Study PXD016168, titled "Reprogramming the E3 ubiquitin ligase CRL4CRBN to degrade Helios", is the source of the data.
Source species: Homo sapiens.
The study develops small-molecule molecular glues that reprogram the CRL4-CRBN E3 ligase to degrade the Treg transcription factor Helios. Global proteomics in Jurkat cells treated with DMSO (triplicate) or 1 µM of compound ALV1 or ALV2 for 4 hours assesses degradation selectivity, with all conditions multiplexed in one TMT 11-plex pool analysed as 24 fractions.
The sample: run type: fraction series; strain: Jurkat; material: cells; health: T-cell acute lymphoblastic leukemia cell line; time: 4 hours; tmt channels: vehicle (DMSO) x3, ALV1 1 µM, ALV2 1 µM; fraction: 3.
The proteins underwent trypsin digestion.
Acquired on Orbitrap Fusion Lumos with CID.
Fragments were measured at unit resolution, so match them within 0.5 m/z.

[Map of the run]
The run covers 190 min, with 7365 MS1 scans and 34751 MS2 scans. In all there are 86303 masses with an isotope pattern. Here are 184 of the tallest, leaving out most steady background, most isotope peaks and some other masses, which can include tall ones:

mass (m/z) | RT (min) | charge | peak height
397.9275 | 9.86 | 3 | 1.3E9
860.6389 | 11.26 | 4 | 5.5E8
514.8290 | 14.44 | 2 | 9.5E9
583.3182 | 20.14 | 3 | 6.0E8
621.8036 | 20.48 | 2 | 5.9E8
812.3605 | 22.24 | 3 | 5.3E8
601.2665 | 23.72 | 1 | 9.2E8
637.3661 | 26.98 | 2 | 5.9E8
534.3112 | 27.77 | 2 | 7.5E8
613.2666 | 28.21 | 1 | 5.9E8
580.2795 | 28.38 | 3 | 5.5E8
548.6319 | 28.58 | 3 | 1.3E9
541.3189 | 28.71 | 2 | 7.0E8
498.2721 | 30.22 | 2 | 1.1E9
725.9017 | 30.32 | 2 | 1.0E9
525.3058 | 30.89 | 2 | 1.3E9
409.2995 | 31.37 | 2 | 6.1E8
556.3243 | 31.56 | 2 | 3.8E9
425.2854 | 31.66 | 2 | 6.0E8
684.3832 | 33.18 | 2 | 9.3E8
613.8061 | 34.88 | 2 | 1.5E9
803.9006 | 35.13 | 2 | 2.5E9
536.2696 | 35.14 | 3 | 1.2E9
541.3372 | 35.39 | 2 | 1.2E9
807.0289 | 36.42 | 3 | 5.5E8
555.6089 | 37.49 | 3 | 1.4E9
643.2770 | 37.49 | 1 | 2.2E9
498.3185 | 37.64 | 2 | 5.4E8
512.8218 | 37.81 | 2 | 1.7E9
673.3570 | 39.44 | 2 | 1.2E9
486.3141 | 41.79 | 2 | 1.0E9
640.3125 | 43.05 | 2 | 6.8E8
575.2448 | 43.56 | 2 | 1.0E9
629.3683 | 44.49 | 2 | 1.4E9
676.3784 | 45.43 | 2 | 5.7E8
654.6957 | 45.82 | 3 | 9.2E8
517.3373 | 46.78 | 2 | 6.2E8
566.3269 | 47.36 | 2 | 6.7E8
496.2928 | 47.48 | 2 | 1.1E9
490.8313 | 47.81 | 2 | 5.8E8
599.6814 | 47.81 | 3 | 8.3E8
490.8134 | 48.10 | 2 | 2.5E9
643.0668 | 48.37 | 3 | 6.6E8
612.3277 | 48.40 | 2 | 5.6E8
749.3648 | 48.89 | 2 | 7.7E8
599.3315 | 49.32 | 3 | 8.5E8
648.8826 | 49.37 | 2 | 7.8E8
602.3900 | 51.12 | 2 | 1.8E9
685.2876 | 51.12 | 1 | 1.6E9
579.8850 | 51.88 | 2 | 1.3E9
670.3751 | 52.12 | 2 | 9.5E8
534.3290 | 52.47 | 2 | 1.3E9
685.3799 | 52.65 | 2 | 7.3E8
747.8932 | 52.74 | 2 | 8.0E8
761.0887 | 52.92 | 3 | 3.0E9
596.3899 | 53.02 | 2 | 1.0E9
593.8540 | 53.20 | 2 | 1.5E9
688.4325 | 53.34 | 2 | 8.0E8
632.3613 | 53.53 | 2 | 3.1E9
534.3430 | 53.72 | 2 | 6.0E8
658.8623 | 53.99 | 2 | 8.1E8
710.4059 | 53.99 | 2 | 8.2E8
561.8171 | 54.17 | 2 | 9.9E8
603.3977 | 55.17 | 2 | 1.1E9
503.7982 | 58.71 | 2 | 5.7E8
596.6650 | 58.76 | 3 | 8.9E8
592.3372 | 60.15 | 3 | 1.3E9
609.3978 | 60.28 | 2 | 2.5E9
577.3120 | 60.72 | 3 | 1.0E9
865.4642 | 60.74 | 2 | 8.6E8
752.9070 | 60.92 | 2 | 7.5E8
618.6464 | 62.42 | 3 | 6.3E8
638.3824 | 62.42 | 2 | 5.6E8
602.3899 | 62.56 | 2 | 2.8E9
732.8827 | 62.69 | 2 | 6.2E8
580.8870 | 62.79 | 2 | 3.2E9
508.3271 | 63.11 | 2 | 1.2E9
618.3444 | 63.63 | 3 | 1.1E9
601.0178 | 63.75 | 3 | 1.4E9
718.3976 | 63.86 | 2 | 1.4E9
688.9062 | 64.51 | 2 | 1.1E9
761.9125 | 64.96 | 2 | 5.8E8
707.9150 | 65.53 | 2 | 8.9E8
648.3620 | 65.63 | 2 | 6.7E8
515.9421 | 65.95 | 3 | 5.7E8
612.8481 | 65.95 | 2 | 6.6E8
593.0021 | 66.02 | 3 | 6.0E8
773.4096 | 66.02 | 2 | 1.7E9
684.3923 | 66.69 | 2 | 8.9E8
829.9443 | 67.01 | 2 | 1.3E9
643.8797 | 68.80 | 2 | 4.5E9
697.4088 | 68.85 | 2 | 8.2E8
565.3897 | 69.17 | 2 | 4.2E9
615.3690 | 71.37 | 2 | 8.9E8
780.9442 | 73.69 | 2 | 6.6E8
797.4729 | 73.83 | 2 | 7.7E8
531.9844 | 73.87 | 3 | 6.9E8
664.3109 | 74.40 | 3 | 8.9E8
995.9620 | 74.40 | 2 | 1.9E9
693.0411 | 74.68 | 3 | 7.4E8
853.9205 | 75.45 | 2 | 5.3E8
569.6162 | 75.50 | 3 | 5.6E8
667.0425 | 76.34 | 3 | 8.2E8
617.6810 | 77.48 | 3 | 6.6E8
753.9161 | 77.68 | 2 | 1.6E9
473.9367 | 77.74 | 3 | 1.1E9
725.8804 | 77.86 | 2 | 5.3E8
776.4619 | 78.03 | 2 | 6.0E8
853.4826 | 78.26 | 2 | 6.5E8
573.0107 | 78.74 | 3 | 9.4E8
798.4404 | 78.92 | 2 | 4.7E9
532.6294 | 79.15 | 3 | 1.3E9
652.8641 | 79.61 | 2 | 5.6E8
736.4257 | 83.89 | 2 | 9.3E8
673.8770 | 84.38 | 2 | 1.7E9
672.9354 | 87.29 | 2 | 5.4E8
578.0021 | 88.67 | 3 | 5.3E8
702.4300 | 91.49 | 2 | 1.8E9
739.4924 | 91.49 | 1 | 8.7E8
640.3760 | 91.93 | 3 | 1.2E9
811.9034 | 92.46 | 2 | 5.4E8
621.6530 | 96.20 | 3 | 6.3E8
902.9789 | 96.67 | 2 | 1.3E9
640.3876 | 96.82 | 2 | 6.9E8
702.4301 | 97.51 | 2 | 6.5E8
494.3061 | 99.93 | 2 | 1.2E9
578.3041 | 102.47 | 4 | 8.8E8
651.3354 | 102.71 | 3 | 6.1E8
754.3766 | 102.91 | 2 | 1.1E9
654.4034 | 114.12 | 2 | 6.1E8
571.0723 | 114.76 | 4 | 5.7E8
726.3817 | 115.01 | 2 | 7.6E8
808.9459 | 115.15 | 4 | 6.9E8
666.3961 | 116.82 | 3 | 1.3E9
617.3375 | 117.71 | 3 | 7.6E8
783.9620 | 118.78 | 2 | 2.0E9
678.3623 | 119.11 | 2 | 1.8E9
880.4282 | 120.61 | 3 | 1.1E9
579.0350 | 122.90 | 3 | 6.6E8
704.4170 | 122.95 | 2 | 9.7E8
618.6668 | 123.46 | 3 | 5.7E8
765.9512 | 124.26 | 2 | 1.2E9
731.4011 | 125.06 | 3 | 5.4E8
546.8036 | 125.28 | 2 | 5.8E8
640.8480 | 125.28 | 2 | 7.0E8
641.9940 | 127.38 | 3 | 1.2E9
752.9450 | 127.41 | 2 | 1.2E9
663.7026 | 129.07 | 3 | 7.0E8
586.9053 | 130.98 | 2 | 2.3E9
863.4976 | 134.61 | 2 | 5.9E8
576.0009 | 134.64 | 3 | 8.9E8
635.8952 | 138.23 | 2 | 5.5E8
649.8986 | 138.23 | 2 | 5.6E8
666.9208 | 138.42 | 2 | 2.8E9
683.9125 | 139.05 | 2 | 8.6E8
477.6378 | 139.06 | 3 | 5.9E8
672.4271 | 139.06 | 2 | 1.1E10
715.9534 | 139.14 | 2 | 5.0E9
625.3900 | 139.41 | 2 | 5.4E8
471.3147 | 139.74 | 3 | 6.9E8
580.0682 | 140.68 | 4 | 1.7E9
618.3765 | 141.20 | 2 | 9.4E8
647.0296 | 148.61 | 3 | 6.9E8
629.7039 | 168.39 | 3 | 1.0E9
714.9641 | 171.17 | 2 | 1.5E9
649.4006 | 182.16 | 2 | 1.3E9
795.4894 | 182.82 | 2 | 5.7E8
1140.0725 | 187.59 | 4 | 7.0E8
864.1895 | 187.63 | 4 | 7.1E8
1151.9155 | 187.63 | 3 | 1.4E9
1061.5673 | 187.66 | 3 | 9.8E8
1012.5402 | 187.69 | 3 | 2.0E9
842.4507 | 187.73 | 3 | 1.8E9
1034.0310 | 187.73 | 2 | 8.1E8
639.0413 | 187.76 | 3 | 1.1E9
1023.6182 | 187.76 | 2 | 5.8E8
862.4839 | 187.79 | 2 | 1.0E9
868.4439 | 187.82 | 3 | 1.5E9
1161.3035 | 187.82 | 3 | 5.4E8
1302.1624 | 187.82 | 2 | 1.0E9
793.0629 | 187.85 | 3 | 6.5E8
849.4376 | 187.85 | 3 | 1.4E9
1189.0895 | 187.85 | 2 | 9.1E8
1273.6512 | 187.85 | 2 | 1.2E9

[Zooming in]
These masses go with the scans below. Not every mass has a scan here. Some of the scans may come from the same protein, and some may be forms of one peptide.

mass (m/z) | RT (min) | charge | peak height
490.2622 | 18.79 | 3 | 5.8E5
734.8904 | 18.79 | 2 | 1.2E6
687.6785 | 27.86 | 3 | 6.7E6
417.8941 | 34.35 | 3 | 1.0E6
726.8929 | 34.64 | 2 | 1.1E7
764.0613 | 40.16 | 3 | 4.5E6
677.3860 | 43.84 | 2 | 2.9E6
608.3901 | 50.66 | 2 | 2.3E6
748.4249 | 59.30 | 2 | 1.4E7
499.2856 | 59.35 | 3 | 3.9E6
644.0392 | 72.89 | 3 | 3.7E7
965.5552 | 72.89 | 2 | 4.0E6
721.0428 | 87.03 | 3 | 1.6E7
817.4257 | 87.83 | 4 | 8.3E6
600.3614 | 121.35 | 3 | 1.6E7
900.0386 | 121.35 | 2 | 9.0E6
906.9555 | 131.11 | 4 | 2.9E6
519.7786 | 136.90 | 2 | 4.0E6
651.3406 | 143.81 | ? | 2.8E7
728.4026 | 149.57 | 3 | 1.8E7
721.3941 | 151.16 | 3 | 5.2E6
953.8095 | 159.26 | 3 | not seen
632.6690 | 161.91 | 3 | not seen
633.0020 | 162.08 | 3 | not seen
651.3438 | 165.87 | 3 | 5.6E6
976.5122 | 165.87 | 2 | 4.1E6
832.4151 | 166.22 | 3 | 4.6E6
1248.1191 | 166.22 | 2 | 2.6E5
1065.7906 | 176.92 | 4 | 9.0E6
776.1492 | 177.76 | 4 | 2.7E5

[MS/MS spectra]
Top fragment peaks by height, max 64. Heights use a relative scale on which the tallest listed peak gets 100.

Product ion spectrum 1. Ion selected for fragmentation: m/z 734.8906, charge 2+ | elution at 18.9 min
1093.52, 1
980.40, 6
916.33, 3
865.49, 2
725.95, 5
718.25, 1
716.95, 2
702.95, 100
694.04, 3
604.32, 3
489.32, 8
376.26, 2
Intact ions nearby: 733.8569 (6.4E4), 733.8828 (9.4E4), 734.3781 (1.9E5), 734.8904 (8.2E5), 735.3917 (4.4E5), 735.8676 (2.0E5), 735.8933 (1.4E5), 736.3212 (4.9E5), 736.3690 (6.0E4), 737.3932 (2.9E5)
Fragment assignments:
489.32 → y2 +LK[TMT6plex]
718.25 → b5
980.40 → b7 +M[Oxidation]D
1093.52 → b8 +L
725.95 → prec-18^2+
Candidates:
1. [TMT6plex]-SSAENM[Oxidation]DLK[TMT6plex] (prob. 0.90)
From: Reticulon-4 (RTN4, Q9NQC3)

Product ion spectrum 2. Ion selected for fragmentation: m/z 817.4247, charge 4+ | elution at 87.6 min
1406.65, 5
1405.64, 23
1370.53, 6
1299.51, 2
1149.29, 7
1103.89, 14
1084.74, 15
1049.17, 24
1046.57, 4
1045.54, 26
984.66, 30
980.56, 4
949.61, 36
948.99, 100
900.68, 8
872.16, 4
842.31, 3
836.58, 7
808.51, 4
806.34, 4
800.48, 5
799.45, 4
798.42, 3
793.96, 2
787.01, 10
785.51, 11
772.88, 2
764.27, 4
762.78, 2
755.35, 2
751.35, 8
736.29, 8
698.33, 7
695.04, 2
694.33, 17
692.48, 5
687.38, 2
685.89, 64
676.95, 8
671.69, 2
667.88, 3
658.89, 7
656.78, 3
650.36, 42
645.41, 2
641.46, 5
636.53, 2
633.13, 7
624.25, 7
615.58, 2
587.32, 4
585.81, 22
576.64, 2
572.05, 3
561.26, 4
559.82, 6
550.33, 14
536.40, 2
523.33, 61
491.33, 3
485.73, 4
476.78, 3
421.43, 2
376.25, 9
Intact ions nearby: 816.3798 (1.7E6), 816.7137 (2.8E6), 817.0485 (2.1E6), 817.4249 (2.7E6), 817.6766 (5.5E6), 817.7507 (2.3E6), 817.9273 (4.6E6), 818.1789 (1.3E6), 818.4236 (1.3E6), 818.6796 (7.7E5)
Fragment assignments:
692.48 → y6
787.01 → y15^2+
836.58 → y16^2+ +V
872.16 → y17^2+ +A
900.68 → y18^2+ +G
948.99 → y19^2+ +P
984.66 → y20^2+ +A
1049.17 → y21^2+ +E
1084.74 → y22^2+ +A
1149.29 → y23^2+ +E
561.26 → b3 +[TMT6plex]-EMA
698.33 → b4 +H
755.35 → b5 +G
842.31 → b6 +S
550.33 → b8^2+ +QE
585.81 → b9^2+ +A
1299.51 → b10 +E
650.36 → b10^2+
1370.53 → b11 +A
685.89 → b11^2+
798.42 → b14^2+ +PGA
676.95 → b11-18^2+
Candidates:
1. [TMT6plex]-EMAHGSQEAEAPGAVAGAAEVPREPPILPR (prob. 0.99)
From: NudC domain-containing protein 3 (NUDCD3, Q8IVD9)

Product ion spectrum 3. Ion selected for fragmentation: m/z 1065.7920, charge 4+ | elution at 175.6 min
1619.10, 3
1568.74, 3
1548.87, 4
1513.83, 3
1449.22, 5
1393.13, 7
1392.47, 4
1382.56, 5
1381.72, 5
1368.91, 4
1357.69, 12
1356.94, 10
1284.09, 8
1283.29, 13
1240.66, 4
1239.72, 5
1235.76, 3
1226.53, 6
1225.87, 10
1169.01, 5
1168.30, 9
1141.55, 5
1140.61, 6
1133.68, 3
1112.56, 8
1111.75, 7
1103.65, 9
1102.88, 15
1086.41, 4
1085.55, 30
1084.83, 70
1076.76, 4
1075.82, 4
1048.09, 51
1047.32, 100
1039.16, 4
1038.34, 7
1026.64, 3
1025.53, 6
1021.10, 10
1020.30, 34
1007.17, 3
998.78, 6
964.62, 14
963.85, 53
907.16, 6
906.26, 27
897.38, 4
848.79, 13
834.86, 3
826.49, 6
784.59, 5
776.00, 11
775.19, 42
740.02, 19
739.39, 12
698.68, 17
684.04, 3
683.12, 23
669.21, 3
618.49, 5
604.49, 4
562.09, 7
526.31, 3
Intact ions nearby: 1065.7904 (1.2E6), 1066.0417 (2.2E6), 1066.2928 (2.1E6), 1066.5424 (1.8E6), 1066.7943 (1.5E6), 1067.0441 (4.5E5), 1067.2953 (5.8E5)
Fragment assignments:
739.39 → y6
826.49 → y7 +S
897.38 → y8 +A
1025.53 → y9 +Q
1140.61 → y10 +D
1239.72 → y11 +V
1381.72 → y13 +AA
784.59 → y15^2+ +SV
998.78 → y19^2+
1047.32 → y20^2+ +P
698.68 → y20^3+
1111.75 → y21^2+ +E
1168.30 → y22^2+ +L
1225.87 → y23^2+ +D
1283.29 → y24^2+ +D
1356.94 → y25^2+ +F
1235.76 → b6
618.49 → b6^2+
683.12 → b7^2+ +E
1548.87 → b9 +LA
775.19 → b9^2+
848.79 → b10^2+ +F
906.26 → b11^2+ +D
963.85 → b12^2+ +D
1020.30 → b13^2+ +L
1084.83 → b14^2+ or y30^3+
1102.88 → y21-18^2+ or y21-17^2+
1026.64 → y9 isotope
1141.55 → y10 isotope
1240.66 → y11 isotope
1382.56 → y13 isotope
Candidates:
1. [TMT6plex]-YK[TMT6plex]EENIELAFDDLEPPTDDSVAAVDQASHQSLVR (prob. 0.99)
From: Unconventional myosin-XVIIIa (MYO18A, Q92614)

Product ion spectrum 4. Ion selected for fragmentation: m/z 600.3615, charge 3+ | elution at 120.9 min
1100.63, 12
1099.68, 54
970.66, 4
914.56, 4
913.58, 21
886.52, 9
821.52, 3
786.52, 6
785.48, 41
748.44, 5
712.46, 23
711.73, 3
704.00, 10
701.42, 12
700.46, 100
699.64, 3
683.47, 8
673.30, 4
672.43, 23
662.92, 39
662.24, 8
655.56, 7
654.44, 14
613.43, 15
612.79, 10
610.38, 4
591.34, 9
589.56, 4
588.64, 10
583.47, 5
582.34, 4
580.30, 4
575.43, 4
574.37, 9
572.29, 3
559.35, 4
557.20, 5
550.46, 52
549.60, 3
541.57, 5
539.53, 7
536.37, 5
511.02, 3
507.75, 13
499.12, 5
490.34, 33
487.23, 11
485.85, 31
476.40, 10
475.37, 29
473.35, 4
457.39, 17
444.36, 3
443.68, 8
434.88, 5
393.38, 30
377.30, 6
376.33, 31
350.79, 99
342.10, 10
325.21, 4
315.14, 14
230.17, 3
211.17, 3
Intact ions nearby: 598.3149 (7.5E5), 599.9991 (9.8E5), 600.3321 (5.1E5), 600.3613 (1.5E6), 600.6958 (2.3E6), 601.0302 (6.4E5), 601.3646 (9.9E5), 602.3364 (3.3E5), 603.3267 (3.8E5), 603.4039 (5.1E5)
Fragment assignments:
376.33 → y1 +K[TMT6plex]
490.34 → y2 +N
700.46 → y4 +PL
350.79 → y4^2+
886.52 → y6 +GE
443.68 → y6^2+
507.75 → y7^2+ +Q
559.35 → b3 +[TMT6plex]-SLE
672.43 → b4 +L
785.48 → b5 +I
393.38 → b5^2+
913.58 → b6 +Q
457.39 → b6^2+
970.66 → b7 +G
485.85 → b7^2+
1099.68 → b8 +E
550.46 → b8^2+
712.46 → b11^2+ +PLN
473.35 → y2-17
683.47 → y4-17
654.44 → b4-18
377.30 → y1 isotope
673.30 → b4 isotope
701.42 → y4 isotope
786.52 → b5 isotope
914.56 → b6 isotope
1100.63 → b8 isotope
Candidates:
1. [TMT6plex]-SLELIQGEPLNK[TMT6plex] (prob. 0.99)
From: Ankyrin repeat and KH domain-containing protein 1 (ANKHD1, Q8IWZ3)

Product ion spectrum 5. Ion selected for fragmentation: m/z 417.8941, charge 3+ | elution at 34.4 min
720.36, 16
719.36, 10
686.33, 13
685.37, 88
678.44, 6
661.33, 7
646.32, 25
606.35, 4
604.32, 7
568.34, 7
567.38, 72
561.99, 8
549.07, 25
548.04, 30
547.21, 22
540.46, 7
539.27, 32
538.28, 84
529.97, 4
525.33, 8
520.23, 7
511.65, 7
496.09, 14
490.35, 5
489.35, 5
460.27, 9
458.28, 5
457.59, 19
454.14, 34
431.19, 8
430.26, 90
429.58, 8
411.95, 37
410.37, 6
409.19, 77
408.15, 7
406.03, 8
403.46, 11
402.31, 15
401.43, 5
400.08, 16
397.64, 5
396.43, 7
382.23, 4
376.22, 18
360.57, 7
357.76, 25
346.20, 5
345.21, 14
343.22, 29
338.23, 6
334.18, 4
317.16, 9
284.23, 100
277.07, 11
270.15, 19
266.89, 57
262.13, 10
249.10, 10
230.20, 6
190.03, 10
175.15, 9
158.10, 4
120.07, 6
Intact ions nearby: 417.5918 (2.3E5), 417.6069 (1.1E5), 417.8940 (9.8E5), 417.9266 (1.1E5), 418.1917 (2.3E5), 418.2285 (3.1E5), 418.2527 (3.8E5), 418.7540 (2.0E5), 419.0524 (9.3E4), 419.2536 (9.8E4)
Fragment assignments:
175.15 → y1 +R
338.23 → y2 +Y
409.19 → y3 +A
538.28 → y4 +E
685.37 → y5 +F
343.22 → y5^2+
317.16 → b1 +[TMT6plex]-S
430.26 → b2 +I
567.38 → b3 +H
284.23 → b3^2+
357.76 → b4^2+ +F
158.10 → y1-17
520.23 → y4-18
402.31 → a2
120.07 → imm. F
410.37 → y3 isotope
431.19 → b2 isotope
568.34 → b3 isotope
686.33 → y5 isotope
Candidates:
1. [TMT6plex]-SIHFEAYR (prob. 0.99)
From: Septin-9 (SEPTIN9, Q9UHD8)

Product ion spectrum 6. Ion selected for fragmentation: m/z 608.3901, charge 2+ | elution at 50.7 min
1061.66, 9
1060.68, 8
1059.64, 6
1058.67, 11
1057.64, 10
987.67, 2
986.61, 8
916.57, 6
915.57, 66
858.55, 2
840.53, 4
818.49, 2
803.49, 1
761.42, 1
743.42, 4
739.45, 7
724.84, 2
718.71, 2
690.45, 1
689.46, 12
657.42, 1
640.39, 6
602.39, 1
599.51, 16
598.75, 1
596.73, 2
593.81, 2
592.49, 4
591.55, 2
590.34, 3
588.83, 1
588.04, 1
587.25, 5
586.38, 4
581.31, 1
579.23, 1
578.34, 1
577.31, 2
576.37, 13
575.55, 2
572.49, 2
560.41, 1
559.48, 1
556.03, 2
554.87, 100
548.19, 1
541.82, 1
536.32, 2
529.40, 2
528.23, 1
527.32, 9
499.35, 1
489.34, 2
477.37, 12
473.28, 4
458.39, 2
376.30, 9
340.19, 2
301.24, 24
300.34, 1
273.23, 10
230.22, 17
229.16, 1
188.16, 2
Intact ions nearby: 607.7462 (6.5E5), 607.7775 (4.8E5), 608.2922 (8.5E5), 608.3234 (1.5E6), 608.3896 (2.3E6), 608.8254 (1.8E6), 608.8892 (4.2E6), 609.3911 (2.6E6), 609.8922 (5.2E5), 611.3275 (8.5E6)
Fragment assignments:
376.30 → y1 +K[TMT6plex]
477.37 → y2 +T
576.37 → y3 +V
689.46 → y4 +L
915.57 → y6 +PE
458.39 → y6^2+
301.24 → b1 +[TMT6plex]-A
527.32 → b3 +PE
640.39 → b4 +L
739.45 → b5 +V
840.53 → b6 +T
273.23 → a1
599.51 → prec-18^2+
528.23 → b3 isotope
577.31 → y3 isotope
690.45 → y4 isotope
916.57 → y6 isotope
Candidates:
1. [TMT6plex]-APELVTK[TMT6plex] (prob. 0.99)
From: Unconventional myosin-XVIIIa (MYO18A, Q92614)

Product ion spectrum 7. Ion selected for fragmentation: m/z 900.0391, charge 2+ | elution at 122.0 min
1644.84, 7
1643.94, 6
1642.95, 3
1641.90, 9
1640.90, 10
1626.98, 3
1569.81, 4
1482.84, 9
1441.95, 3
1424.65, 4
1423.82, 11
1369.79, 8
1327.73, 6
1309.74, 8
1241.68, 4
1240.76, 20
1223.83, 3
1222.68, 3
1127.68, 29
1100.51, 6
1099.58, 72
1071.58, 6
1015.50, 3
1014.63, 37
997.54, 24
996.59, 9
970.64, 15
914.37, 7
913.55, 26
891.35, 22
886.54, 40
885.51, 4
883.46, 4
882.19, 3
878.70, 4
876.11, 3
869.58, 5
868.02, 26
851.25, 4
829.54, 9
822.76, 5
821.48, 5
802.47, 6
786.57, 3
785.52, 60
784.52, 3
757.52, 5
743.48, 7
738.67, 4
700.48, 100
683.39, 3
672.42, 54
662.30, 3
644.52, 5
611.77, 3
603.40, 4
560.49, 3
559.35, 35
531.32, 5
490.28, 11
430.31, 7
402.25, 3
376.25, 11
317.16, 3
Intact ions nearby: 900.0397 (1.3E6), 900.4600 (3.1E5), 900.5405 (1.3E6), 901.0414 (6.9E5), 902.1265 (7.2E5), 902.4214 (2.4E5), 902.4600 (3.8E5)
The same neutral mass as scan 4, in a different charge state. Recurring here: scan 4's b5, b6, b7, b8, y1, y2, y4 and y6.
Fragment assignments:
376.25 → y1 +K[TMT6plex]
490.28 → y2 +N
603.40 → y3 +L
700.48 → y4 +P
829.54 → y5 +E
886.54 → y6 +G
1014.63 → y7 +Q
1127.68 → y8 +I
1240.76 → y9 +L
1369.79 → y10 +E
1482.84 → y11 +L
317.16 → b1 +[TMT6plex]-S
430.31 → b2 +L
559.35 → b3 +E
672.42 → b4 +L
785.52 → b5 +I
913.55 → b6 +Q
970.64 → b7 +G
1099.58 → b8 +E
1309.74 → b10 +PL
1423.82 → b11 +N
683.39 → y4-17
869.58 → y6-17
996.59 → y7-18
997.54 → y7-17
1222.68 → y9-18
1223.83 → y9-17
402.25 → a2
531.32 → a3
644.52 → a4
757.52 → a5
885.51 → a6
1071.58 → a8
891.35 → prec-18^2+
560.49 → b3 isotope
786.57 → b5 isotope
914.37 → b6 isotope
1015.50 → y7 isotope
1100.51 → b8 isotope
1241.68 → y9 isotope
1424.65 → b11 isotope
Candidates:
1. [TMT6plex]-SLELIQGEPLNK[TMT6plex] (prob. 0.99)
From: Ankyrin repeat and KH domain-containing protein 1 (ANKHD1, Q8IWZ3)

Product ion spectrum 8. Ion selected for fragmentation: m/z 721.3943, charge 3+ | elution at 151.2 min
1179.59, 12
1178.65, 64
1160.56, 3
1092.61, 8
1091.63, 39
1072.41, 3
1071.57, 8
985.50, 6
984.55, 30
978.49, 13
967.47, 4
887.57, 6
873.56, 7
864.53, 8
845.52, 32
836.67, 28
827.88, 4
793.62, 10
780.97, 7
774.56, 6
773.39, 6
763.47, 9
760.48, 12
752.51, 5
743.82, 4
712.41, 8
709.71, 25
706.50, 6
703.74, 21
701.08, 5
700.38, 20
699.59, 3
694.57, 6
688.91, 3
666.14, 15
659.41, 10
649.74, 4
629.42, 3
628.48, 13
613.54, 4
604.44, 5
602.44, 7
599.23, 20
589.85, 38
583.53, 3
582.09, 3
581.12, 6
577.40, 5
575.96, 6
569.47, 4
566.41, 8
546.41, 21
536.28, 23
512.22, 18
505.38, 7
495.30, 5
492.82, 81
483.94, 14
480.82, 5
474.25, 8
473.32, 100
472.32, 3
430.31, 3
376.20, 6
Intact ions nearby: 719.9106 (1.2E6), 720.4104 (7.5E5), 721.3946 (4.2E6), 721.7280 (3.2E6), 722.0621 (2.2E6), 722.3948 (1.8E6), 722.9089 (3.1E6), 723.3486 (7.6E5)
Fragment assignments:
376.20 → y1 +K[TMT6plex]
473.32 → y2 +P
602.44 → y3 +E
659.41 → y4 +G
773.39 → y6 +GG
887.57 → y7 +N
984.55 → y8 +P
492.82 → y8^2+
1071.57 → y9 +S
536.28 → y9^2+
700.38 → y12^2+ +TNL
793.62 → y13^2+ +W
430.31 → b2 +[TMT6plex]-SI
577.40 → b3 +F
763.47 → b4 +W
864.53 → b5 +T
978.49 → b6 +N
1091.63 → b7 +L
546.41 → b7^2+
1178.65 → b8 +S
589.85 → b8^2+
752.51 → b12^2+
780.97 → b13^2+ +G
845.52 → b14^2+ +E
967.47 → y8-17
483.94 → y8-18^2+
836.67 → b14-18^2+
474.25 → y2 isotope
985.50 → y8 isotope
1072.41 → y9 isotope
1092.61 → b7 isotope
1179.59 → b8 isotope
Candidates:
1. [TMT6plex]-SIFWTNLSPNGGGEPK[TMT6plex] (prob. 0.99)
From: Superoxide dismutase [Mn], mitochondrial (SOD2, P04179)

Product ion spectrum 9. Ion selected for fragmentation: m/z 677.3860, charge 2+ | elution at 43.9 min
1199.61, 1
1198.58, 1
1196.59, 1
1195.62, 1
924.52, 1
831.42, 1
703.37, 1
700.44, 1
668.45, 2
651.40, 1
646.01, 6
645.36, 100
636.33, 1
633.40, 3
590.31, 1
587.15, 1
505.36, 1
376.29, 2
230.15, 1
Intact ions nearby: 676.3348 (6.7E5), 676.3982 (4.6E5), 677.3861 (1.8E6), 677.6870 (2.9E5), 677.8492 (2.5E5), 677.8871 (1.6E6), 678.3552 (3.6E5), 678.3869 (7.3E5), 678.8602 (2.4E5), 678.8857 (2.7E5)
Fragment assignments:
376.29 → y1 +K[TMT6plex]
651.40 → y3 +QM[Oxidation]
590.31 → b3 +[TMT6plex]-SLC[Carbamidomethyl]
703.37 → b4 +I
831.42 → b5 +Q
633.40 → y3-18
668.45 → prec-18^2+
Candidates:
1. [TMT6plex]-SLC[Carbamidomethyl]IQM[Oxidation]K[TMT6plex] (prob. 0.90)
From: Unconventional myosin-XVIIIa (MYO18A, Q92614)

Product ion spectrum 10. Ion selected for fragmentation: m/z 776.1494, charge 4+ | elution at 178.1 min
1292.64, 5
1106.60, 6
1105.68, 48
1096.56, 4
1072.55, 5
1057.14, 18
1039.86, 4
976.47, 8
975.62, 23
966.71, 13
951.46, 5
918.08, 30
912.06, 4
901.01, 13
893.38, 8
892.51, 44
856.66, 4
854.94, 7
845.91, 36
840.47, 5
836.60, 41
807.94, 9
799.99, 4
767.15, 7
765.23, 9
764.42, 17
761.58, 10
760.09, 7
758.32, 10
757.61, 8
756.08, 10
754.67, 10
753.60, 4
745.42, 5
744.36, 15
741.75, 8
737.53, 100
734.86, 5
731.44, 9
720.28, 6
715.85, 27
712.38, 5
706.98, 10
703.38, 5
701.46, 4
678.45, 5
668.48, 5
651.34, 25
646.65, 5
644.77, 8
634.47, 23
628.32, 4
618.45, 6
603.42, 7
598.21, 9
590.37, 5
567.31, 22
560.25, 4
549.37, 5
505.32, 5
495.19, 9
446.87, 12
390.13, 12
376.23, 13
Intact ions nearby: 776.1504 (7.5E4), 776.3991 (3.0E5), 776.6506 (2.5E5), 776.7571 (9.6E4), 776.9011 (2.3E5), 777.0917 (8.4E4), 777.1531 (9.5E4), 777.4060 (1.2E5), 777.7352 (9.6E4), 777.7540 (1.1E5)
Fragment assignments:
840.47 → y7
807.94 → y14^2+
918.08 → y16^2+ +YG
975.62 → y17^2+ +D
1057.14 → y18^2+ +Y
1105.68 → y19^2+ +P
737.53 → y19^3+
845.91 → y22^3+ +PDL
567.31 → b3 +[TMT6plex]-HSL
390.13 → b5^2+ +PD
892.51 → b6 +L
446.87 → b6^2+
495.19 → b7^2+ +P
634.47 → b9^2+ +YD
744.36 → b11^2+ +YG
901.01 → b14^2+ +ALE
966.71 → y17-18^2+
549.37 → b3-18
706.98 → y12-18^2+ or b10-18^2+
715.85 → y12^2+ or b10^2+
836.60 → y15^2+ or b13^2+
893.38 → b6 isotope
Candidates:
1. [TMT6plex]-HSLPDLPYDYGALEPHINAQIMQLH (prob. 0.99)
From: Superoxide dismutase [Mn], mitochondrial (SOD2, P04179)

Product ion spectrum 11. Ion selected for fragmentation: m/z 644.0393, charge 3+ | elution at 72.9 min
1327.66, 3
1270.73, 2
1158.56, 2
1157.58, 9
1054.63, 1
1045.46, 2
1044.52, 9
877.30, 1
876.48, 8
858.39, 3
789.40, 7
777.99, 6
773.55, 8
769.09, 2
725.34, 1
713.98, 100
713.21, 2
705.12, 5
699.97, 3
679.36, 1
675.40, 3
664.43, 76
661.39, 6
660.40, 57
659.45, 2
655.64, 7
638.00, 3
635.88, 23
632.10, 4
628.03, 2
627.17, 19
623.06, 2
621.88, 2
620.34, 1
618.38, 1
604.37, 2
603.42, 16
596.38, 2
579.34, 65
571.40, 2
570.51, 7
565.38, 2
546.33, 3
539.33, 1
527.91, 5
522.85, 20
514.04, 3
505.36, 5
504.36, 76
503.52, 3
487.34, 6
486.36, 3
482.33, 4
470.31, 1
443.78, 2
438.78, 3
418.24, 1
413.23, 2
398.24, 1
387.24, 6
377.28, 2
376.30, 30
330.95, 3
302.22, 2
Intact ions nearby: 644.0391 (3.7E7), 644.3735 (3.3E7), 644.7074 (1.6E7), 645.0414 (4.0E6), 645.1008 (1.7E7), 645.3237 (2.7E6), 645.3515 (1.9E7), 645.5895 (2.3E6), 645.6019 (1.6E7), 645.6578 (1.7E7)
Fragment assignments:
376.30 → y1 +K[TMT6plex]
504.36 → y2 +Q
603.42 → y3 +V
660.40 → y4 +G
330.95 → y4^2+
773.55 → y5 +L
387.24 → y5^2+
443.78 → y6^2+ +L
527.91 → y8^2+ +PA
546.33 → b3 +[TMT6plex]-TSQ
675.40 → b4 +E
789.40 → b5 +N
876.48 → b6 +S
1044.52 → b8 +PA
522.85 → b8^2+
1157.58 → b9 +L
579.34 → b9^2+
1270.73 → b10 +L
635.88 → b10^2+
1327.66 → b11 +G
664.43 → b11^2+
713.98 → b12^2+ +V
777.99 → b13^2+ +Q
486.36 → y2-18
858.39 → b6-18
570.51 → b9-18^2+
627.17 → b10-18^2+
377.28 → y1 isotope
505.36 → y2 isotope
604.37 → y3 isotope
661.39 → y4 isotope
877.30 → b6 isotope
1045.46 → b8 isotope
1158.56 → b9 isotope
Candidates:
1. [TMT6plex]-TSQENSPALLGVQK[TMT6plex] (prob. 0.99)
From: Ankyrin repeat and KH domain-containing protein 1 (ANKHD1, Q8IWZ3)

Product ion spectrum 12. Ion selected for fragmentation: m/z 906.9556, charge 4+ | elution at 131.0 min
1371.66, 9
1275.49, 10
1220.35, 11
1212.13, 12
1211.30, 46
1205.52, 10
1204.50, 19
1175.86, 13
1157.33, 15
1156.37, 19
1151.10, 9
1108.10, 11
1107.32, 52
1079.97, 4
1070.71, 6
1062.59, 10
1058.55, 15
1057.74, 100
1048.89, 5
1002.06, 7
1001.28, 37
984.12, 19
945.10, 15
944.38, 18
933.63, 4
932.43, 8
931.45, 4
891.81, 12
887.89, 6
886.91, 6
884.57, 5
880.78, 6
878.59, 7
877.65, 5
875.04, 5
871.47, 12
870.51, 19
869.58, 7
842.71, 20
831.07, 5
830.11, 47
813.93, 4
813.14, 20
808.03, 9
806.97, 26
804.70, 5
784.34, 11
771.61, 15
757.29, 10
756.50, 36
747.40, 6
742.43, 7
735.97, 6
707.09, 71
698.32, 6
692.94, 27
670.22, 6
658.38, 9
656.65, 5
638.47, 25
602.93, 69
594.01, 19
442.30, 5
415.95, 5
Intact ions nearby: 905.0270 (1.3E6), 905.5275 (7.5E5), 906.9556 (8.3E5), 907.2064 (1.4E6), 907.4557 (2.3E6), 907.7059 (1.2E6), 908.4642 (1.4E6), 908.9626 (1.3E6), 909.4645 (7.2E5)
Fragment assignments:
870.51 → y8
830.11 → y14^2+
1001.28 → y17^2+ +LND
1057.74 → y18^2+ +I
1107.32 → y19^2+ +V
1175.86 → y20^2+ +H
784.34 → y20^3+
1211.30 → y21^2+ +A
1070.71 → y27^3+
1204.50 → b8
602.93 → b8^2+
1275.49 → b9 +A
638.47 → b9^2+
707.09 → b10^2+ +H
756.50 → b11^2+ +V
813.14 → b12^2+ +I
869.58 → b13^2+ +L
984.12 → b15^2+ +ND
1220.35 → b19^2+
1151.10 → b28^3+
878.59 → y15-18^2+
594.01 → y10^2+ or b8-18^2+
658.38 → y6-18 or y11^2+
944.38 → y16^2+ or b6-17
871.47 → y8 isotope
1205.52 → b8 isotope
Candidates:
1. [TMT6plex]-GEREEMQDAHVILNDITEEC[Carbamidomethyl]RPPSSLITR (prob. 0.99)
From: Integrin-linked kinase-associated serine/threonine phosphatase 2C (ILKAP, Q9H0C8)

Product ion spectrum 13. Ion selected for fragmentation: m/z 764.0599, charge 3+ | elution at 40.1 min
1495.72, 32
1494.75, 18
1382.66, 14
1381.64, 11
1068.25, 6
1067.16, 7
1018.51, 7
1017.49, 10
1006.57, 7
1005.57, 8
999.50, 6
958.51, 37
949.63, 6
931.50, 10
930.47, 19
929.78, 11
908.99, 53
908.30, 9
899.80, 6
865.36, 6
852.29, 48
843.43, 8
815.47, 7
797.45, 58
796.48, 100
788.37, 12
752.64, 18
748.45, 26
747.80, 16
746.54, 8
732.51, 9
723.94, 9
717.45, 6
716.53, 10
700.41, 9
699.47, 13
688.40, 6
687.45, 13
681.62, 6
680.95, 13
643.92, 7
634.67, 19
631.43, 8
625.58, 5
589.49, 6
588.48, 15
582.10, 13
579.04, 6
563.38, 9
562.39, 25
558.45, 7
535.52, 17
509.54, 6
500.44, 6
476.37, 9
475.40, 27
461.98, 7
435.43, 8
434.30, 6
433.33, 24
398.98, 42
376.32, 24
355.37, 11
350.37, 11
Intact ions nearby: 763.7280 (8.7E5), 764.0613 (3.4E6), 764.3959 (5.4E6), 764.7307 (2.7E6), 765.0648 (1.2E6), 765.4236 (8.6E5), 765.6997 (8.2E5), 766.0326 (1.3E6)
Fragment assignments:
376.32 → y1 +K[TMT6plex]
433.33 → y2 +G
562.39 → y3 +E
699.47 → y4 +H
350.37 → y4^2+
796.48 → y5 +P
398.98 → y5^2+
680.95 → y10^2+
535.52 → y12^3+ +QN[Deamidated]
558.45 → b3 +[TMT6plex]-NLT
687.45 → b4 +E
815.47 → b5 +Q
930.47 → b6 +N[Deamidated]
1017.49 → b7 +S
634.67 → b9^2+ +YS
1381.64 → b10 +N
1494.75 → b11 +I
747.80 → b11^2+
929.78 → b14^2+ +PHE
1005.57 → y7-18
999.50 → b7-18
582.10 → b8-18^2+
625.58 → b9-18^2+
434.30 → y2 isotope
563.38 → y3 isotope
688.40 → b4 isotope
797.45 → y5 isotope
931.50 → b6 isotope
1018.51 → b7 isotope
Candidates:
1. [TMT6plex]-NLTEQN[Deamidated]SYSNIPHEGK[TMT6plex] (prob. 0.95)
From: Constitutive coactivator of PPAR-gamma-like protein 1 (FAM120A, Q9NZB2) (or a close relative)

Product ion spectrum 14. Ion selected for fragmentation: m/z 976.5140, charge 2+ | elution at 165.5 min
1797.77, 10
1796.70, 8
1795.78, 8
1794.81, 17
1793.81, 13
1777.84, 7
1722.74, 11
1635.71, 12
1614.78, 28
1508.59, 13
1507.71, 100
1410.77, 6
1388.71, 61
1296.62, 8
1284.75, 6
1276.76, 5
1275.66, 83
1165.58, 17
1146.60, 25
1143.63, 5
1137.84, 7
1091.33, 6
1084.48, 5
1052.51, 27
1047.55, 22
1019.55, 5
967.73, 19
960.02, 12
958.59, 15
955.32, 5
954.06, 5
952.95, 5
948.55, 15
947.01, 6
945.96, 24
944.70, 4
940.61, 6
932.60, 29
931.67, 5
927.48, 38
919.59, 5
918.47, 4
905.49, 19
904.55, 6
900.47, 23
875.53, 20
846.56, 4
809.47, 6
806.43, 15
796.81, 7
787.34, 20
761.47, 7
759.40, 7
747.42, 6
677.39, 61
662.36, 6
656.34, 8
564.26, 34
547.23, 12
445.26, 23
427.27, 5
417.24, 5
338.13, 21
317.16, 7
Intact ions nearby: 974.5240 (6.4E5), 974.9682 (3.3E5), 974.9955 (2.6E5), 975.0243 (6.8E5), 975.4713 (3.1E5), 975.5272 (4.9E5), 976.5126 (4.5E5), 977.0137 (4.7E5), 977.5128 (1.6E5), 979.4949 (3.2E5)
Fragment assignments:
338.13 → y2 +YR
564.26 → y4 +PE
677.39 → y5 +I
806.43 → y6 +E
905.49 → y7 +V
1052.51 → y8 +F
1165.58 → y9 +L
1296.62 → y10 +M
1410.77 → y11 +N
1507.71 → y12 +P
1635.71 → y13 +Q
317.16 → b1 +[TMT6plex]-S
445.26 → b2 +Q
656.34 → b4 +PN
787.34 → b5 +M
900.47 → b6 +L
1047.55 → b7 +F
1146.60 → b8 +V
1275.66 → b9 +E
1388.71 → b10 +I
1614.78 → b12 +PE
1777.84 → b13 +Y
547.23 → y4-17
809.47 → y13-18^2+
427.27 → b2-18
417.24 → a2
759.40 → a5
1019.55 → a7
967.73 → prec-18^2+
1276.76 → b9 isotope
1508.59 → y12 isotope
Candidates:
1. [TMT6plex]-SQPNMLFVEIPEYR (prob. 0.99)
From: Nuclear factor of activated T-cells, cytoplasmic 2 (NFATC2, Q13469)

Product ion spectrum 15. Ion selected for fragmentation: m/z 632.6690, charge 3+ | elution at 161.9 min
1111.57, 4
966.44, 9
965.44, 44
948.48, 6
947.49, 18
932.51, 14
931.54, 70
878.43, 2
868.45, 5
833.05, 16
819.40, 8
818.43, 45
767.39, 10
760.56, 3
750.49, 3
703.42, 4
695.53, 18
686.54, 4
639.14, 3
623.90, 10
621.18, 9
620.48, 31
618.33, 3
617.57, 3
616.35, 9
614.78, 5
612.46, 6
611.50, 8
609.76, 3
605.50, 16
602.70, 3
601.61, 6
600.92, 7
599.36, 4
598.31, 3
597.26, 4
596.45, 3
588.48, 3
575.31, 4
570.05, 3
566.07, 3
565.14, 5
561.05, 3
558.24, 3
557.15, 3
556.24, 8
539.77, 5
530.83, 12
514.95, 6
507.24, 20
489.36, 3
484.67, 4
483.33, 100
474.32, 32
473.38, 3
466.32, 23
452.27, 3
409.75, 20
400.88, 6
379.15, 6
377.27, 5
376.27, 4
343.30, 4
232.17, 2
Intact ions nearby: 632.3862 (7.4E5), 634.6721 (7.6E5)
Fragment assignments:
232.17 → y2 +GR
379.15 → y3 +M[Oxidation]
507.24 → y4 +Q
620.48 → y5 +I
767.39 → y6 +F
868.45 → y7 +T
965.44 → y8 +P
483.33 → y8^2+
539.77 → y9^2+ +L
597.26 → y10^2+ +D
760.56 → y13^2+ +PTQ
377.27 → b1 +[TMT6plex]-F
474.32 → b2 +P
575.31 → b3 +T
703.42 → b4 +Q
818.43 → b5 +D
409.75 → b5^2+
931.54 → b6 +L
466.32 → b6^2+
514.95 → b7^2+ +P
695.53 → b10^2+ +TFI
833.05 → b12^2+ +QM[Oxidation]
947.49 → y8-18
530.83 → y9-18^2+
1111.57 → b8-18
819.40 → b5 isotope
932.51 → b6 isotope
966.44 → y8 isotope
Candidates:
1. [TMT6plex]-FPTQDLPTFIQM[Oxidation]GR (prob. 0.99)
From: Pantothenate kinase 3 (PANK3, Q9H999)

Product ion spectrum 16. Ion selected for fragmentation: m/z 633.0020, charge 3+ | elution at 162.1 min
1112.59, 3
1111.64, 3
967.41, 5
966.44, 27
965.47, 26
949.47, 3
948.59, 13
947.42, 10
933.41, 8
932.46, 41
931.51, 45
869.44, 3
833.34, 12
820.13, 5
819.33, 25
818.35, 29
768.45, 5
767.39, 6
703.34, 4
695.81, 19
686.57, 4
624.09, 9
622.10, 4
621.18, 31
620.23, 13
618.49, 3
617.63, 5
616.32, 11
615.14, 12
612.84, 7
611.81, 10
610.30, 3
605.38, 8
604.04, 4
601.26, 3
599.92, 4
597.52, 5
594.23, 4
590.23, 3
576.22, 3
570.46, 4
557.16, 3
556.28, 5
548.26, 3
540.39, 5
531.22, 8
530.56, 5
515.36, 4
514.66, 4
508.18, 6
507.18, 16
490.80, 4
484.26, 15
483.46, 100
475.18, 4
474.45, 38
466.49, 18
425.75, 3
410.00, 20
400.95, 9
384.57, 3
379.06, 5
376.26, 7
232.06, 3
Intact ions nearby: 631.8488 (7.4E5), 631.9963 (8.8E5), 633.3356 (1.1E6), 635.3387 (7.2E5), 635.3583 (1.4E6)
Fragment assignments:
232.06 → y2 +GR
379.06 → y3 +M[Oxidation]
507.18 → y4 +Q
620.23 → y5 +I
767.39 → y6 +F
965.47 → y8 +PT
483.46 → y8^2+
597.52 → y10^2+ +DL
703.34 → b4
818.35 → b5 +D
931.51 → b6 +L
466.49 → b6^2+
695.81 → b10^2+
833.34 → b12^2+ +QM[Oxidation]
947.42 → y8-18
1112.59 → b8-17
556.28 → b8-18^2+
474.45 → y8-18^2+ or b2
508.18 → y4 isotope
Candidates:
1. [TMT6plex]-FPTQDLPTFIQM[Oxidation]GR isolated at M+1 (prob. 0.95)
From: Pantothenate kinase 3 (PANK3, Q9H999)

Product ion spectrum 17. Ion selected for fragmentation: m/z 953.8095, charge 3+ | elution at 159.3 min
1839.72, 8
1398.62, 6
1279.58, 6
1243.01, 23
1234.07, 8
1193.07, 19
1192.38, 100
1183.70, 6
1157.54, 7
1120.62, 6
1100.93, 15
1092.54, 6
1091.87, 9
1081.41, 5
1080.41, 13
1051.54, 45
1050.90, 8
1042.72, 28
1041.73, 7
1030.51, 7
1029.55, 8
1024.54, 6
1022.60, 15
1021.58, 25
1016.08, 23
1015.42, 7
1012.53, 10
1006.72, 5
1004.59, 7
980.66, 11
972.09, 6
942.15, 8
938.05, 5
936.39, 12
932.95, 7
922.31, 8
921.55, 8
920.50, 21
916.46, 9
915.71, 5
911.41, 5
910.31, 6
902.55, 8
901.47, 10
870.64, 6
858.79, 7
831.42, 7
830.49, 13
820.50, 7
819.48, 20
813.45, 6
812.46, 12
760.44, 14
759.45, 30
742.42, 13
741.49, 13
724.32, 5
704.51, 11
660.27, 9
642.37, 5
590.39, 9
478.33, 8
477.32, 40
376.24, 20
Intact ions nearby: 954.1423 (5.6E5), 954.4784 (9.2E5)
Fragment assignments:
376.24 → y1 +K[TMT6plex]
477.32 → y2 +T
590.39 → y3 +L
704.51 → y4 +N
819.48 → y5 +D
920.50 → y6 +T
1021.58 → y7 +T
1120.62 → y8 +V
1398.62 → y10 +DY
1015.42 → y16^2+
1050.90 → y17^2+ +A
1100.93 → y18^2+ +V
660.27 → b6
759.45 → b7 +V
830.49 → b8 +A
901.47 → b9 +A
1029.55 → b10 +Q
870.64 → b16^2+
1192.38 → b22^2+
1243.01 → b23^2+ +T
1004.59 → y7-17
1006.72 → y16-18^2+
812.46 → b8-18
1012.53 → b10-17
478.33 → y2 isotope
760.44 → b7 isotope
820.50 → y5 isotope
831.42 → b8 isotope
921.55 → y6 isotope
1022.60 → y7 isotope
Candidates:
1. TSNPFLVAAQDSETDYVTTDNLTK[TMT6plex] (prob. 0.99)
From: Reticulon-4 (RTN4, Q9NQC3)

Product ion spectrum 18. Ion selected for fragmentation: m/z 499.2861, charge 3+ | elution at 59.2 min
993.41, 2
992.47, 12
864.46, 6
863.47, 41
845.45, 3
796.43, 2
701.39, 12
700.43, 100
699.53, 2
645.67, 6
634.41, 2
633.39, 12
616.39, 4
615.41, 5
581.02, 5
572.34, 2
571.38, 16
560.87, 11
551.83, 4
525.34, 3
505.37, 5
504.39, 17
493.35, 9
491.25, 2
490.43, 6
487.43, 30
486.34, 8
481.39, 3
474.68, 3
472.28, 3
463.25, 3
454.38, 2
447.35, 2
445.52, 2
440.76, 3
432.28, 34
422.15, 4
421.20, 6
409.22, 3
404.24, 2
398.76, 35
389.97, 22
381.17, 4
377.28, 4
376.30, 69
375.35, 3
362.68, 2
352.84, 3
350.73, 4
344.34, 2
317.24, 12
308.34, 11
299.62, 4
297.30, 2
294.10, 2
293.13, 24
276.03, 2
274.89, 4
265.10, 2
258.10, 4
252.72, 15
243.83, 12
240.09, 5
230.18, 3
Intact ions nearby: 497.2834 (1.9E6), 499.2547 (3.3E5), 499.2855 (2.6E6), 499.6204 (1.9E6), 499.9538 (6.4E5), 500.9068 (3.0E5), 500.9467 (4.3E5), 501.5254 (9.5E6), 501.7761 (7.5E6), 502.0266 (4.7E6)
Fragment assignments:
376.30 → y1 +K[TMT6plex]
504.39 → y2 +Q
252.72 → y2^2+
633.39 → y3 +E
317.24 → y3^2+
796.43 → y4 +Y
398.76 → y4^2+
463.25 → y5^2+ +E
472.28 → b2 +[TMT6plex]-LE
571.38 → b3 +V
700.43 → b4 +E
350.73 → b4^2+
863.47 → b5 +Y
432.28 → b5^2+
992.47 → b6 +E
560.87 → b7^2+ +Q
486.34 → y2-18
615.41 → y3-18
389.97 → y4-18^2+
845.45 → b5-18
551.83 → b7-18^2+
493.35 → prec-18^3+
377.28 → y1 isotope
505.37 → y2 isotope
572.34 → b3 isotope
634.41 → y3 isotope
701.39 → b4 isotope
864.46 → b5 isotope
993.41 → b6 isotope
Candidates:
1. [TMT6plex]-LEVEYEQK[TMT6plex] (prob. 0.99)
From: WW domain-binding protein 11 (WBP11, Q9Y2W2)

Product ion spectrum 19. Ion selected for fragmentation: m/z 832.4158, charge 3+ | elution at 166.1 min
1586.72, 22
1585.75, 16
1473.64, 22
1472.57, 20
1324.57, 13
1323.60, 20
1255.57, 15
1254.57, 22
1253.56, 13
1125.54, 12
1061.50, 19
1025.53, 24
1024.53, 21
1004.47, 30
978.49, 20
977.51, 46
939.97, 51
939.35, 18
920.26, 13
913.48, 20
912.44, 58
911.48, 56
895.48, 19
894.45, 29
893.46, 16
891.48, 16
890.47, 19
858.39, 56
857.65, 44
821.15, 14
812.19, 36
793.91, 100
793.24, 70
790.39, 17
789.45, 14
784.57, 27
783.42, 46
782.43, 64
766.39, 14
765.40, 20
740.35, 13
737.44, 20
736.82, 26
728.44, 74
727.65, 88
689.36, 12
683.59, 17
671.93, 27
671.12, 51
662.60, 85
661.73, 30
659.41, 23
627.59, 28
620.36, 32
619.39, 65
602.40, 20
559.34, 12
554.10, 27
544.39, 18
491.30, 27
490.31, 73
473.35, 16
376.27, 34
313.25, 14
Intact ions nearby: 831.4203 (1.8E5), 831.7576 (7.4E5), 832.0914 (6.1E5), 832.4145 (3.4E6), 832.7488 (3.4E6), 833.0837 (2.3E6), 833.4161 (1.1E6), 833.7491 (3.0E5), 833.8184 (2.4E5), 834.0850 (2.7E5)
Fragment assignments:
376.27 → y1 +K[TMT6plex]
490.31 → y2 +N
619.39 → y3 +E
782.43 → y4 +Y
911.48 → y5 +E
1024.53 → y6 +I
1025.53 → y15^2+
559.34 → b3 +[TMT6plex]-ESL
789.45 → b5 +TE
890.47 → b6 +T
977.51 → b7 +S
1253.56 → b9 +FE
627.59 → b9^2+
671.12 → b10^2+ +S
736.82 → b11^2+ +M
793.24 → b12^2+ +I
857.65 → b13^2+ +E
939.35 → b14^2+ +Y
473.35 → y2-17
602.40 → y3-17
765.40 → y4-17
893.46 → y5-18
894.45 → y5-17
491.30 → y2 isotope
620.36 → y3 isotope
895.48 → y5-17 isotope
978.49 → b7 isotope
Candidates:
1. [TMT6plex]-ESLTETSFESMIEYENK[TMT6plex] (prob. 0.99)
From: Reticulon-4 (RTN4, Q9NQC3)

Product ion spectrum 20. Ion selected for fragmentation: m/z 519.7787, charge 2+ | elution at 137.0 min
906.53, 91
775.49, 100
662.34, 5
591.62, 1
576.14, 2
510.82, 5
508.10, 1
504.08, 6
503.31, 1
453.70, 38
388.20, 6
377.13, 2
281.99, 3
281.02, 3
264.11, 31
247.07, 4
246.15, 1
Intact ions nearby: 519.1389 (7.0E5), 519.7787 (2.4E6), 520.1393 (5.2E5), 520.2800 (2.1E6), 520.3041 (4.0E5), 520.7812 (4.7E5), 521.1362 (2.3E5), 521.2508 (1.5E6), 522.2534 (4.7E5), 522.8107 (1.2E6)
Fragment assignments: none made
Candidates: no confident match

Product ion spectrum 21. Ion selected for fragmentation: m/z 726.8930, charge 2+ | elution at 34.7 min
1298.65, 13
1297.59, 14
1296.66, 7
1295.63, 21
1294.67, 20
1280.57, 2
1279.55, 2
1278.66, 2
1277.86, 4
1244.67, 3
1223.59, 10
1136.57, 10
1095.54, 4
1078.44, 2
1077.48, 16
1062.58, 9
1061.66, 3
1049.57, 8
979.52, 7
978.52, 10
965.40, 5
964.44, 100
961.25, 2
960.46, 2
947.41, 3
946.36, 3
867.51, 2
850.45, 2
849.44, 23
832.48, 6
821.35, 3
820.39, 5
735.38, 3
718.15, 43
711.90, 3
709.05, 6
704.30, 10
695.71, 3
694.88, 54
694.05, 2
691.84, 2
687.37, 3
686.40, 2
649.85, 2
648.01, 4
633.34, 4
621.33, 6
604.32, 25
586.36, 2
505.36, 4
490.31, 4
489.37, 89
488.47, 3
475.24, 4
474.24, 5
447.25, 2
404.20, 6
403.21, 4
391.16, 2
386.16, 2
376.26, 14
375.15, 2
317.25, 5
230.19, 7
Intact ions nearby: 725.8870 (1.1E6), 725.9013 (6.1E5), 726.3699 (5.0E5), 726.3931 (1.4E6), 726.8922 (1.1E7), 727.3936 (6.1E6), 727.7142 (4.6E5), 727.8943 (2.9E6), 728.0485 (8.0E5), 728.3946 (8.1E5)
Against scan 1, this peptide measures about 16.00 Da lighter. The peaks in common include scan 1's y2. Moved by the same mass: that scan's b7 to 964.44, b8 to 1077.48.
Fragment assignments:
489.37 → y2 +LK[TMT6plex]
735.38 → y4 +MD
849.44 → y5 +N
978.52 → y6 +E
1049.57 → y7 +A
1136.57 → y8 +S
317.25 → b1 +[TMT6plex]-S
404.20 → b2 +S
475.24 → b3 +A
964.44 → b7
1077.48 → b8 +L
960.46 → y6-18
386.16 → b2-18
946.36 → b7-18
947.41 → b7-17
447.25 → a3
376.26 → y1 or a2
604.32 → b4 or y3
718.15 → prec-18^2+
490.31 → y2 isotope
850.45 → y5 isotope
965.40 → b7 isotope
979.52 → y6 isotope
1078.44 → b8 isotope
Candidates:
1. [TMT6plex]-SSAENMDLK[TMT6plex] (prob. 0.99)
From: Reticulon-4 (RTN4, Q9NQC3)

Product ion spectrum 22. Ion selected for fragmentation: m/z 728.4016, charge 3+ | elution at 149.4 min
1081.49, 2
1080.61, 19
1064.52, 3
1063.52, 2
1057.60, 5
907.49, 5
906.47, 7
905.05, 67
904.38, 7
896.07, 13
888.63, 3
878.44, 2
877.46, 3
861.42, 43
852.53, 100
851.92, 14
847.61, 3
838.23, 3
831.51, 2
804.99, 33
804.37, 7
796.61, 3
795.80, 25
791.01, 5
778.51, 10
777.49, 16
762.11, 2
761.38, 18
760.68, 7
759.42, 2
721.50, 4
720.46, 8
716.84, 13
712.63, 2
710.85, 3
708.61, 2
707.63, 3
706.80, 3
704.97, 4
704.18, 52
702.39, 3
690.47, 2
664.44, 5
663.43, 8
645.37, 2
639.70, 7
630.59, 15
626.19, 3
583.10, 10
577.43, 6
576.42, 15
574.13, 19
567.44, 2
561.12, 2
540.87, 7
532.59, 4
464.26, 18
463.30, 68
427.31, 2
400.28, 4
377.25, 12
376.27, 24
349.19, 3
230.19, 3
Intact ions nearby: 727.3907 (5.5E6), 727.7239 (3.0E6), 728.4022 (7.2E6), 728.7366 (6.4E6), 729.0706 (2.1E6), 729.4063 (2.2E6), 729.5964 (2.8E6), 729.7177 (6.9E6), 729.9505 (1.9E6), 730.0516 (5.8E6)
Fragment assignments:
376.27 → y1 +K[TMT6plex]
463.30 → y2 +S
576.42 → y3 +L
663.43 → y4 +S
720.46 → y5 +G
777.49 → y6 +G
906.47 → y7 +E
567.44 → b3 +[TMT6plex]-SHI
877.46 → b5 +YF
1063.52 → b6 +W
583.10 → b7^2+ +T
704.18 → b9^2+ +LE
761.38 → b11^2+ +GG
804.37 → b12^2+ +S
861.42 → b13^2+ +L
904.38 → b14^2+ +S
759.42 → y6-18
630.59 → b8-18^2+
851.92 → b13-18^2+
464.26 → y2 isotope
577.43 → y3 isotope
664.44 → y4 isotope
721.50 → y5 isotope
778.51 → y6 isotope
878.44 → b5 isotope
907.49 → y7 isotope
Candidates:
1. [TMT6plex]-SHIYFWTLEGGSLSK[TMT6plex] (prob. 0.99)
From: Echinoderm microtubule-associated protein-like 2 (EML2, O95834)

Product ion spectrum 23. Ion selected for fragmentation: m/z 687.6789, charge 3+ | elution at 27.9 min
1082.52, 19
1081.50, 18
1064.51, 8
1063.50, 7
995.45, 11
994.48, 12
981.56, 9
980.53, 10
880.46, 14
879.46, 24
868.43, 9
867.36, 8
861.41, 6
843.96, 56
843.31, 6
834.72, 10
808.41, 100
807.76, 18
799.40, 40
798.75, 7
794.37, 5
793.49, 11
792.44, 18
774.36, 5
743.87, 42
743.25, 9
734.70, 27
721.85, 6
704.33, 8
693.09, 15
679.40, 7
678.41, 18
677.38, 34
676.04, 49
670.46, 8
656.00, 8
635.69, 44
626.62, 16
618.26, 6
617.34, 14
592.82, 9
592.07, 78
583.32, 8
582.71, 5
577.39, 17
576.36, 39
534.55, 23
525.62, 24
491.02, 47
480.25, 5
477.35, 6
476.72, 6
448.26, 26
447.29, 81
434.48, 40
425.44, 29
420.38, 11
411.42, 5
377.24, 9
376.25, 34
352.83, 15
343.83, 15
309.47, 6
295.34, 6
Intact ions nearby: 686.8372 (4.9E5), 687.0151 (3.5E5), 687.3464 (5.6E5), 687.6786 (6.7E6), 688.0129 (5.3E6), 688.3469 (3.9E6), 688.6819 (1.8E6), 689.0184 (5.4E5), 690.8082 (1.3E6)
Fragment assignments:
376.25 → y1 +K[TMT6plex]
447.29 → y2 +A
576.36 → y3 +E
677.38 → y4 +T
792.44 → y5 +D
879.46 → y6 +S
994.48 → y7 +D
1081.50 → y8 +S
480.25 → b2 +[TMT6plex]-YS
617.34 → b3 +H
704.33 → b4 +S
352.83 → b4^2+
867.36 → b5 +Y
434.48 → b5^2+
980.53 → b6 +L
491.02 → b6^2+
534.55 → b7^2+ +S
592.07 → b8^2+ +D
635.69 → b9^2+ +S
693.09 → b10^2+ +D
743.25 → b11^2+ +T
807.76 → b12^2+ +E
843.31 → b13^2+ +A
774.36 → y5-18
861.41 → y6-18
1063.50 → y8-18
1064.51 → y8-17
670.46 → y10-18^2+
798.75 → b12-18^2+
377.24 → y1 isotope
448.26 → y2 isotope
577.39 → y3 isotope
618.26 → b3 isotope
678.41 → y4 isotope
793.49 → y5 isotope
880.46 → y6 isotope
Candidates:
1. [TMT6plex]-YSHSYLSDSDTEAK[TMT6plex] (prob. 0.99)
From: Unconventional myosin-XVIIIa (MYO18A, Q92614)

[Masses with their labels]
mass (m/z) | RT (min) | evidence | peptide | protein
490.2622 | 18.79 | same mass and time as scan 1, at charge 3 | [TMT6plex]-SSAENM[Oxidation]DLK[TMT6plex] | RTN4
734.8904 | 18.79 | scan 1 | [TMT6plex]-SSAENM[Oxidation]DLK[TMT6plex] | RTN4
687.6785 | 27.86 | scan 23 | [TMT6plex]-YSHSYLSDSDTEAK[TMT6plex] | MYO18A
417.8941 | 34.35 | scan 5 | [TMT6plex]-SIHFEAYR | SEPTIN9
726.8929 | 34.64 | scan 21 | [TMT6plex]-SSAENMDLK[TMT6plex] | RTN4
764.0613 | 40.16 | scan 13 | [TMT6plex]-NLTEQN[Deamidated]SYSNIPHEGK[TMT6plex] | FAM120A (or a close relative)
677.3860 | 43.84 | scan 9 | [TMT6plex]-SLC[Carbamidomethyl]IQM[Oxidation]K[TMT6plex] | MYO18A
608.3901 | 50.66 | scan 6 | [TMT6plex]-APELVTK[TMT6plex] | MYO18A
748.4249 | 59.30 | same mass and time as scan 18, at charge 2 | [TMT6plex]-LEVEYEQK[TMT6plex] | WBP11
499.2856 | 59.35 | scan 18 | [TMT6plex]-LEVEYEQK[TMT6plex] | WBP11
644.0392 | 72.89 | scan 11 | [TMT6plex]-TSQENSPALLGVQK[TMT6plex] | ANKHD1
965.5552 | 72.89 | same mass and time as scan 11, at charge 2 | [TMT6plex]-TSQENSPALLGVQK[TMT6plex] | ANKHD1
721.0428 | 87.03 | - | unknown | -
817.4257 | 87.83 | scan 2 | [TMT6plex]-EMAHGSQEAEAPGAVAGAAEVPREPPILPR | NUDCD3
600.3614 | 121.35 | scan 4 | [TMT6plex]-SLELIQGEPLNK[TMT6plex] | ANKHD1
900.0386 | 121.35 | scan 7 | [TMT6plex]-SLELIQGEPLNK[TMT6plex] | ANKHD1
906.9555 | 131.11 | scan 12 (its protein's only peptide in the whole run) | [TMT6plex]-GEREEMQDAHVILNDITEEC[Carbamidomethyl]RPPSSLITR | ILKAP (rests on one peptide)
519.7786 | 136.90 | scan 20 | unknown | -
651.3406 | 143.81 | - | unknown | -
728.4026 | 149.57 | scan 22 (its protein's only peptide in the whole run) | [TMT6plex]-SHIYFWTLEGGSLSK[TMT6plex] | EML2 (rests on one peptide)
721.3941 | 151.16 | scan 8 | [TMT6plex]-SIFWTNLSPNGGGEPK[TMT6plex] | SOD2
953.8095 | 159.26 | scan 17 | TSNPFLVAAQDSETDYVTTDNLTK[TMT6plex] | RTN4
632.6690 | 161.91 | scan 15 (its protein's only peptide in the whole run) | [TMT6plex]-FPTQDLPTFIQM[Oxidation]GR | PANK3 (rests on one peptide)
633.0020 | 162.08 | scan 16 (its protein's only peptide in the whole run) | [TMT6plex]-FPTQDLPTFIQM[Oxidation]GR isolated at M+1 | PANK3 (rests on one peptide)
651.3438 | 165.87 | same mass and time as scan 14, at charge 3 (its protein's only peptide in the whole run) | [TMT6plex]-SQPNMLFVEIPEYR | NFATC2 (rests on one peptide)
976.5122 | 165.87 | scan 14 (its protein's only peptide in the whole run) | [TMT6plex]-SQPNMLFVEIPEYR | NFATC2 (rests on one peptide)
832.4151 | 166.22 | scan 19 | [TMT6plex]-ESLTETSFESMIEYENK[TMT6plex] | RTN4
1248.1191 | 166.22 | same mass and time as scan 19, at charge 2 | [TMT6plex]-ESLTETSFESMIEYENK[TMT6plex] | RTN4
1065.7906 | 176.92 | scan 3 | [TMT6plex]-YK[TMT6plex]EENIELAFDDLEPPTDDSVAAVDQASHQSLVR | MYO18A
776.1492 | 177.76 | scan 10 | [TMT6plex]-HSLPDLPYDYGALEPHINAQIMQLH | SOD2

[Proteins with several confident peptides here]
- Scans 1, 17, 19 and 21: 3 peptides of Reticulon-4 (RTN4, Q9NQC3). These scans cover residues 202-210, 514-537 and 769-785 of its 1192 residues.
- Scans 3, 6, 9 and 23: 4 peptides of Unconventional myosin-XVIIIa (MYO18A, Q92614). These scans cover residues 193-199, 835-868, 1020-1026 and 2035-2048 of its 2054 residues.
- Scans 4, 7 and 11: 2 peptides of Ankyrin repeat and KH domain-containing protein 1 (ANKHD1, Q8IWZ3). These scans cover residues 735-748 and 803-814 of its 2542 residues.
- Scans 8 and 10: 2 peptides of Superoxide dismutase [Mn], mitochondrial (SOD2, P04179). These scans cover residues 26-50 and 99-114 of its 222 residues.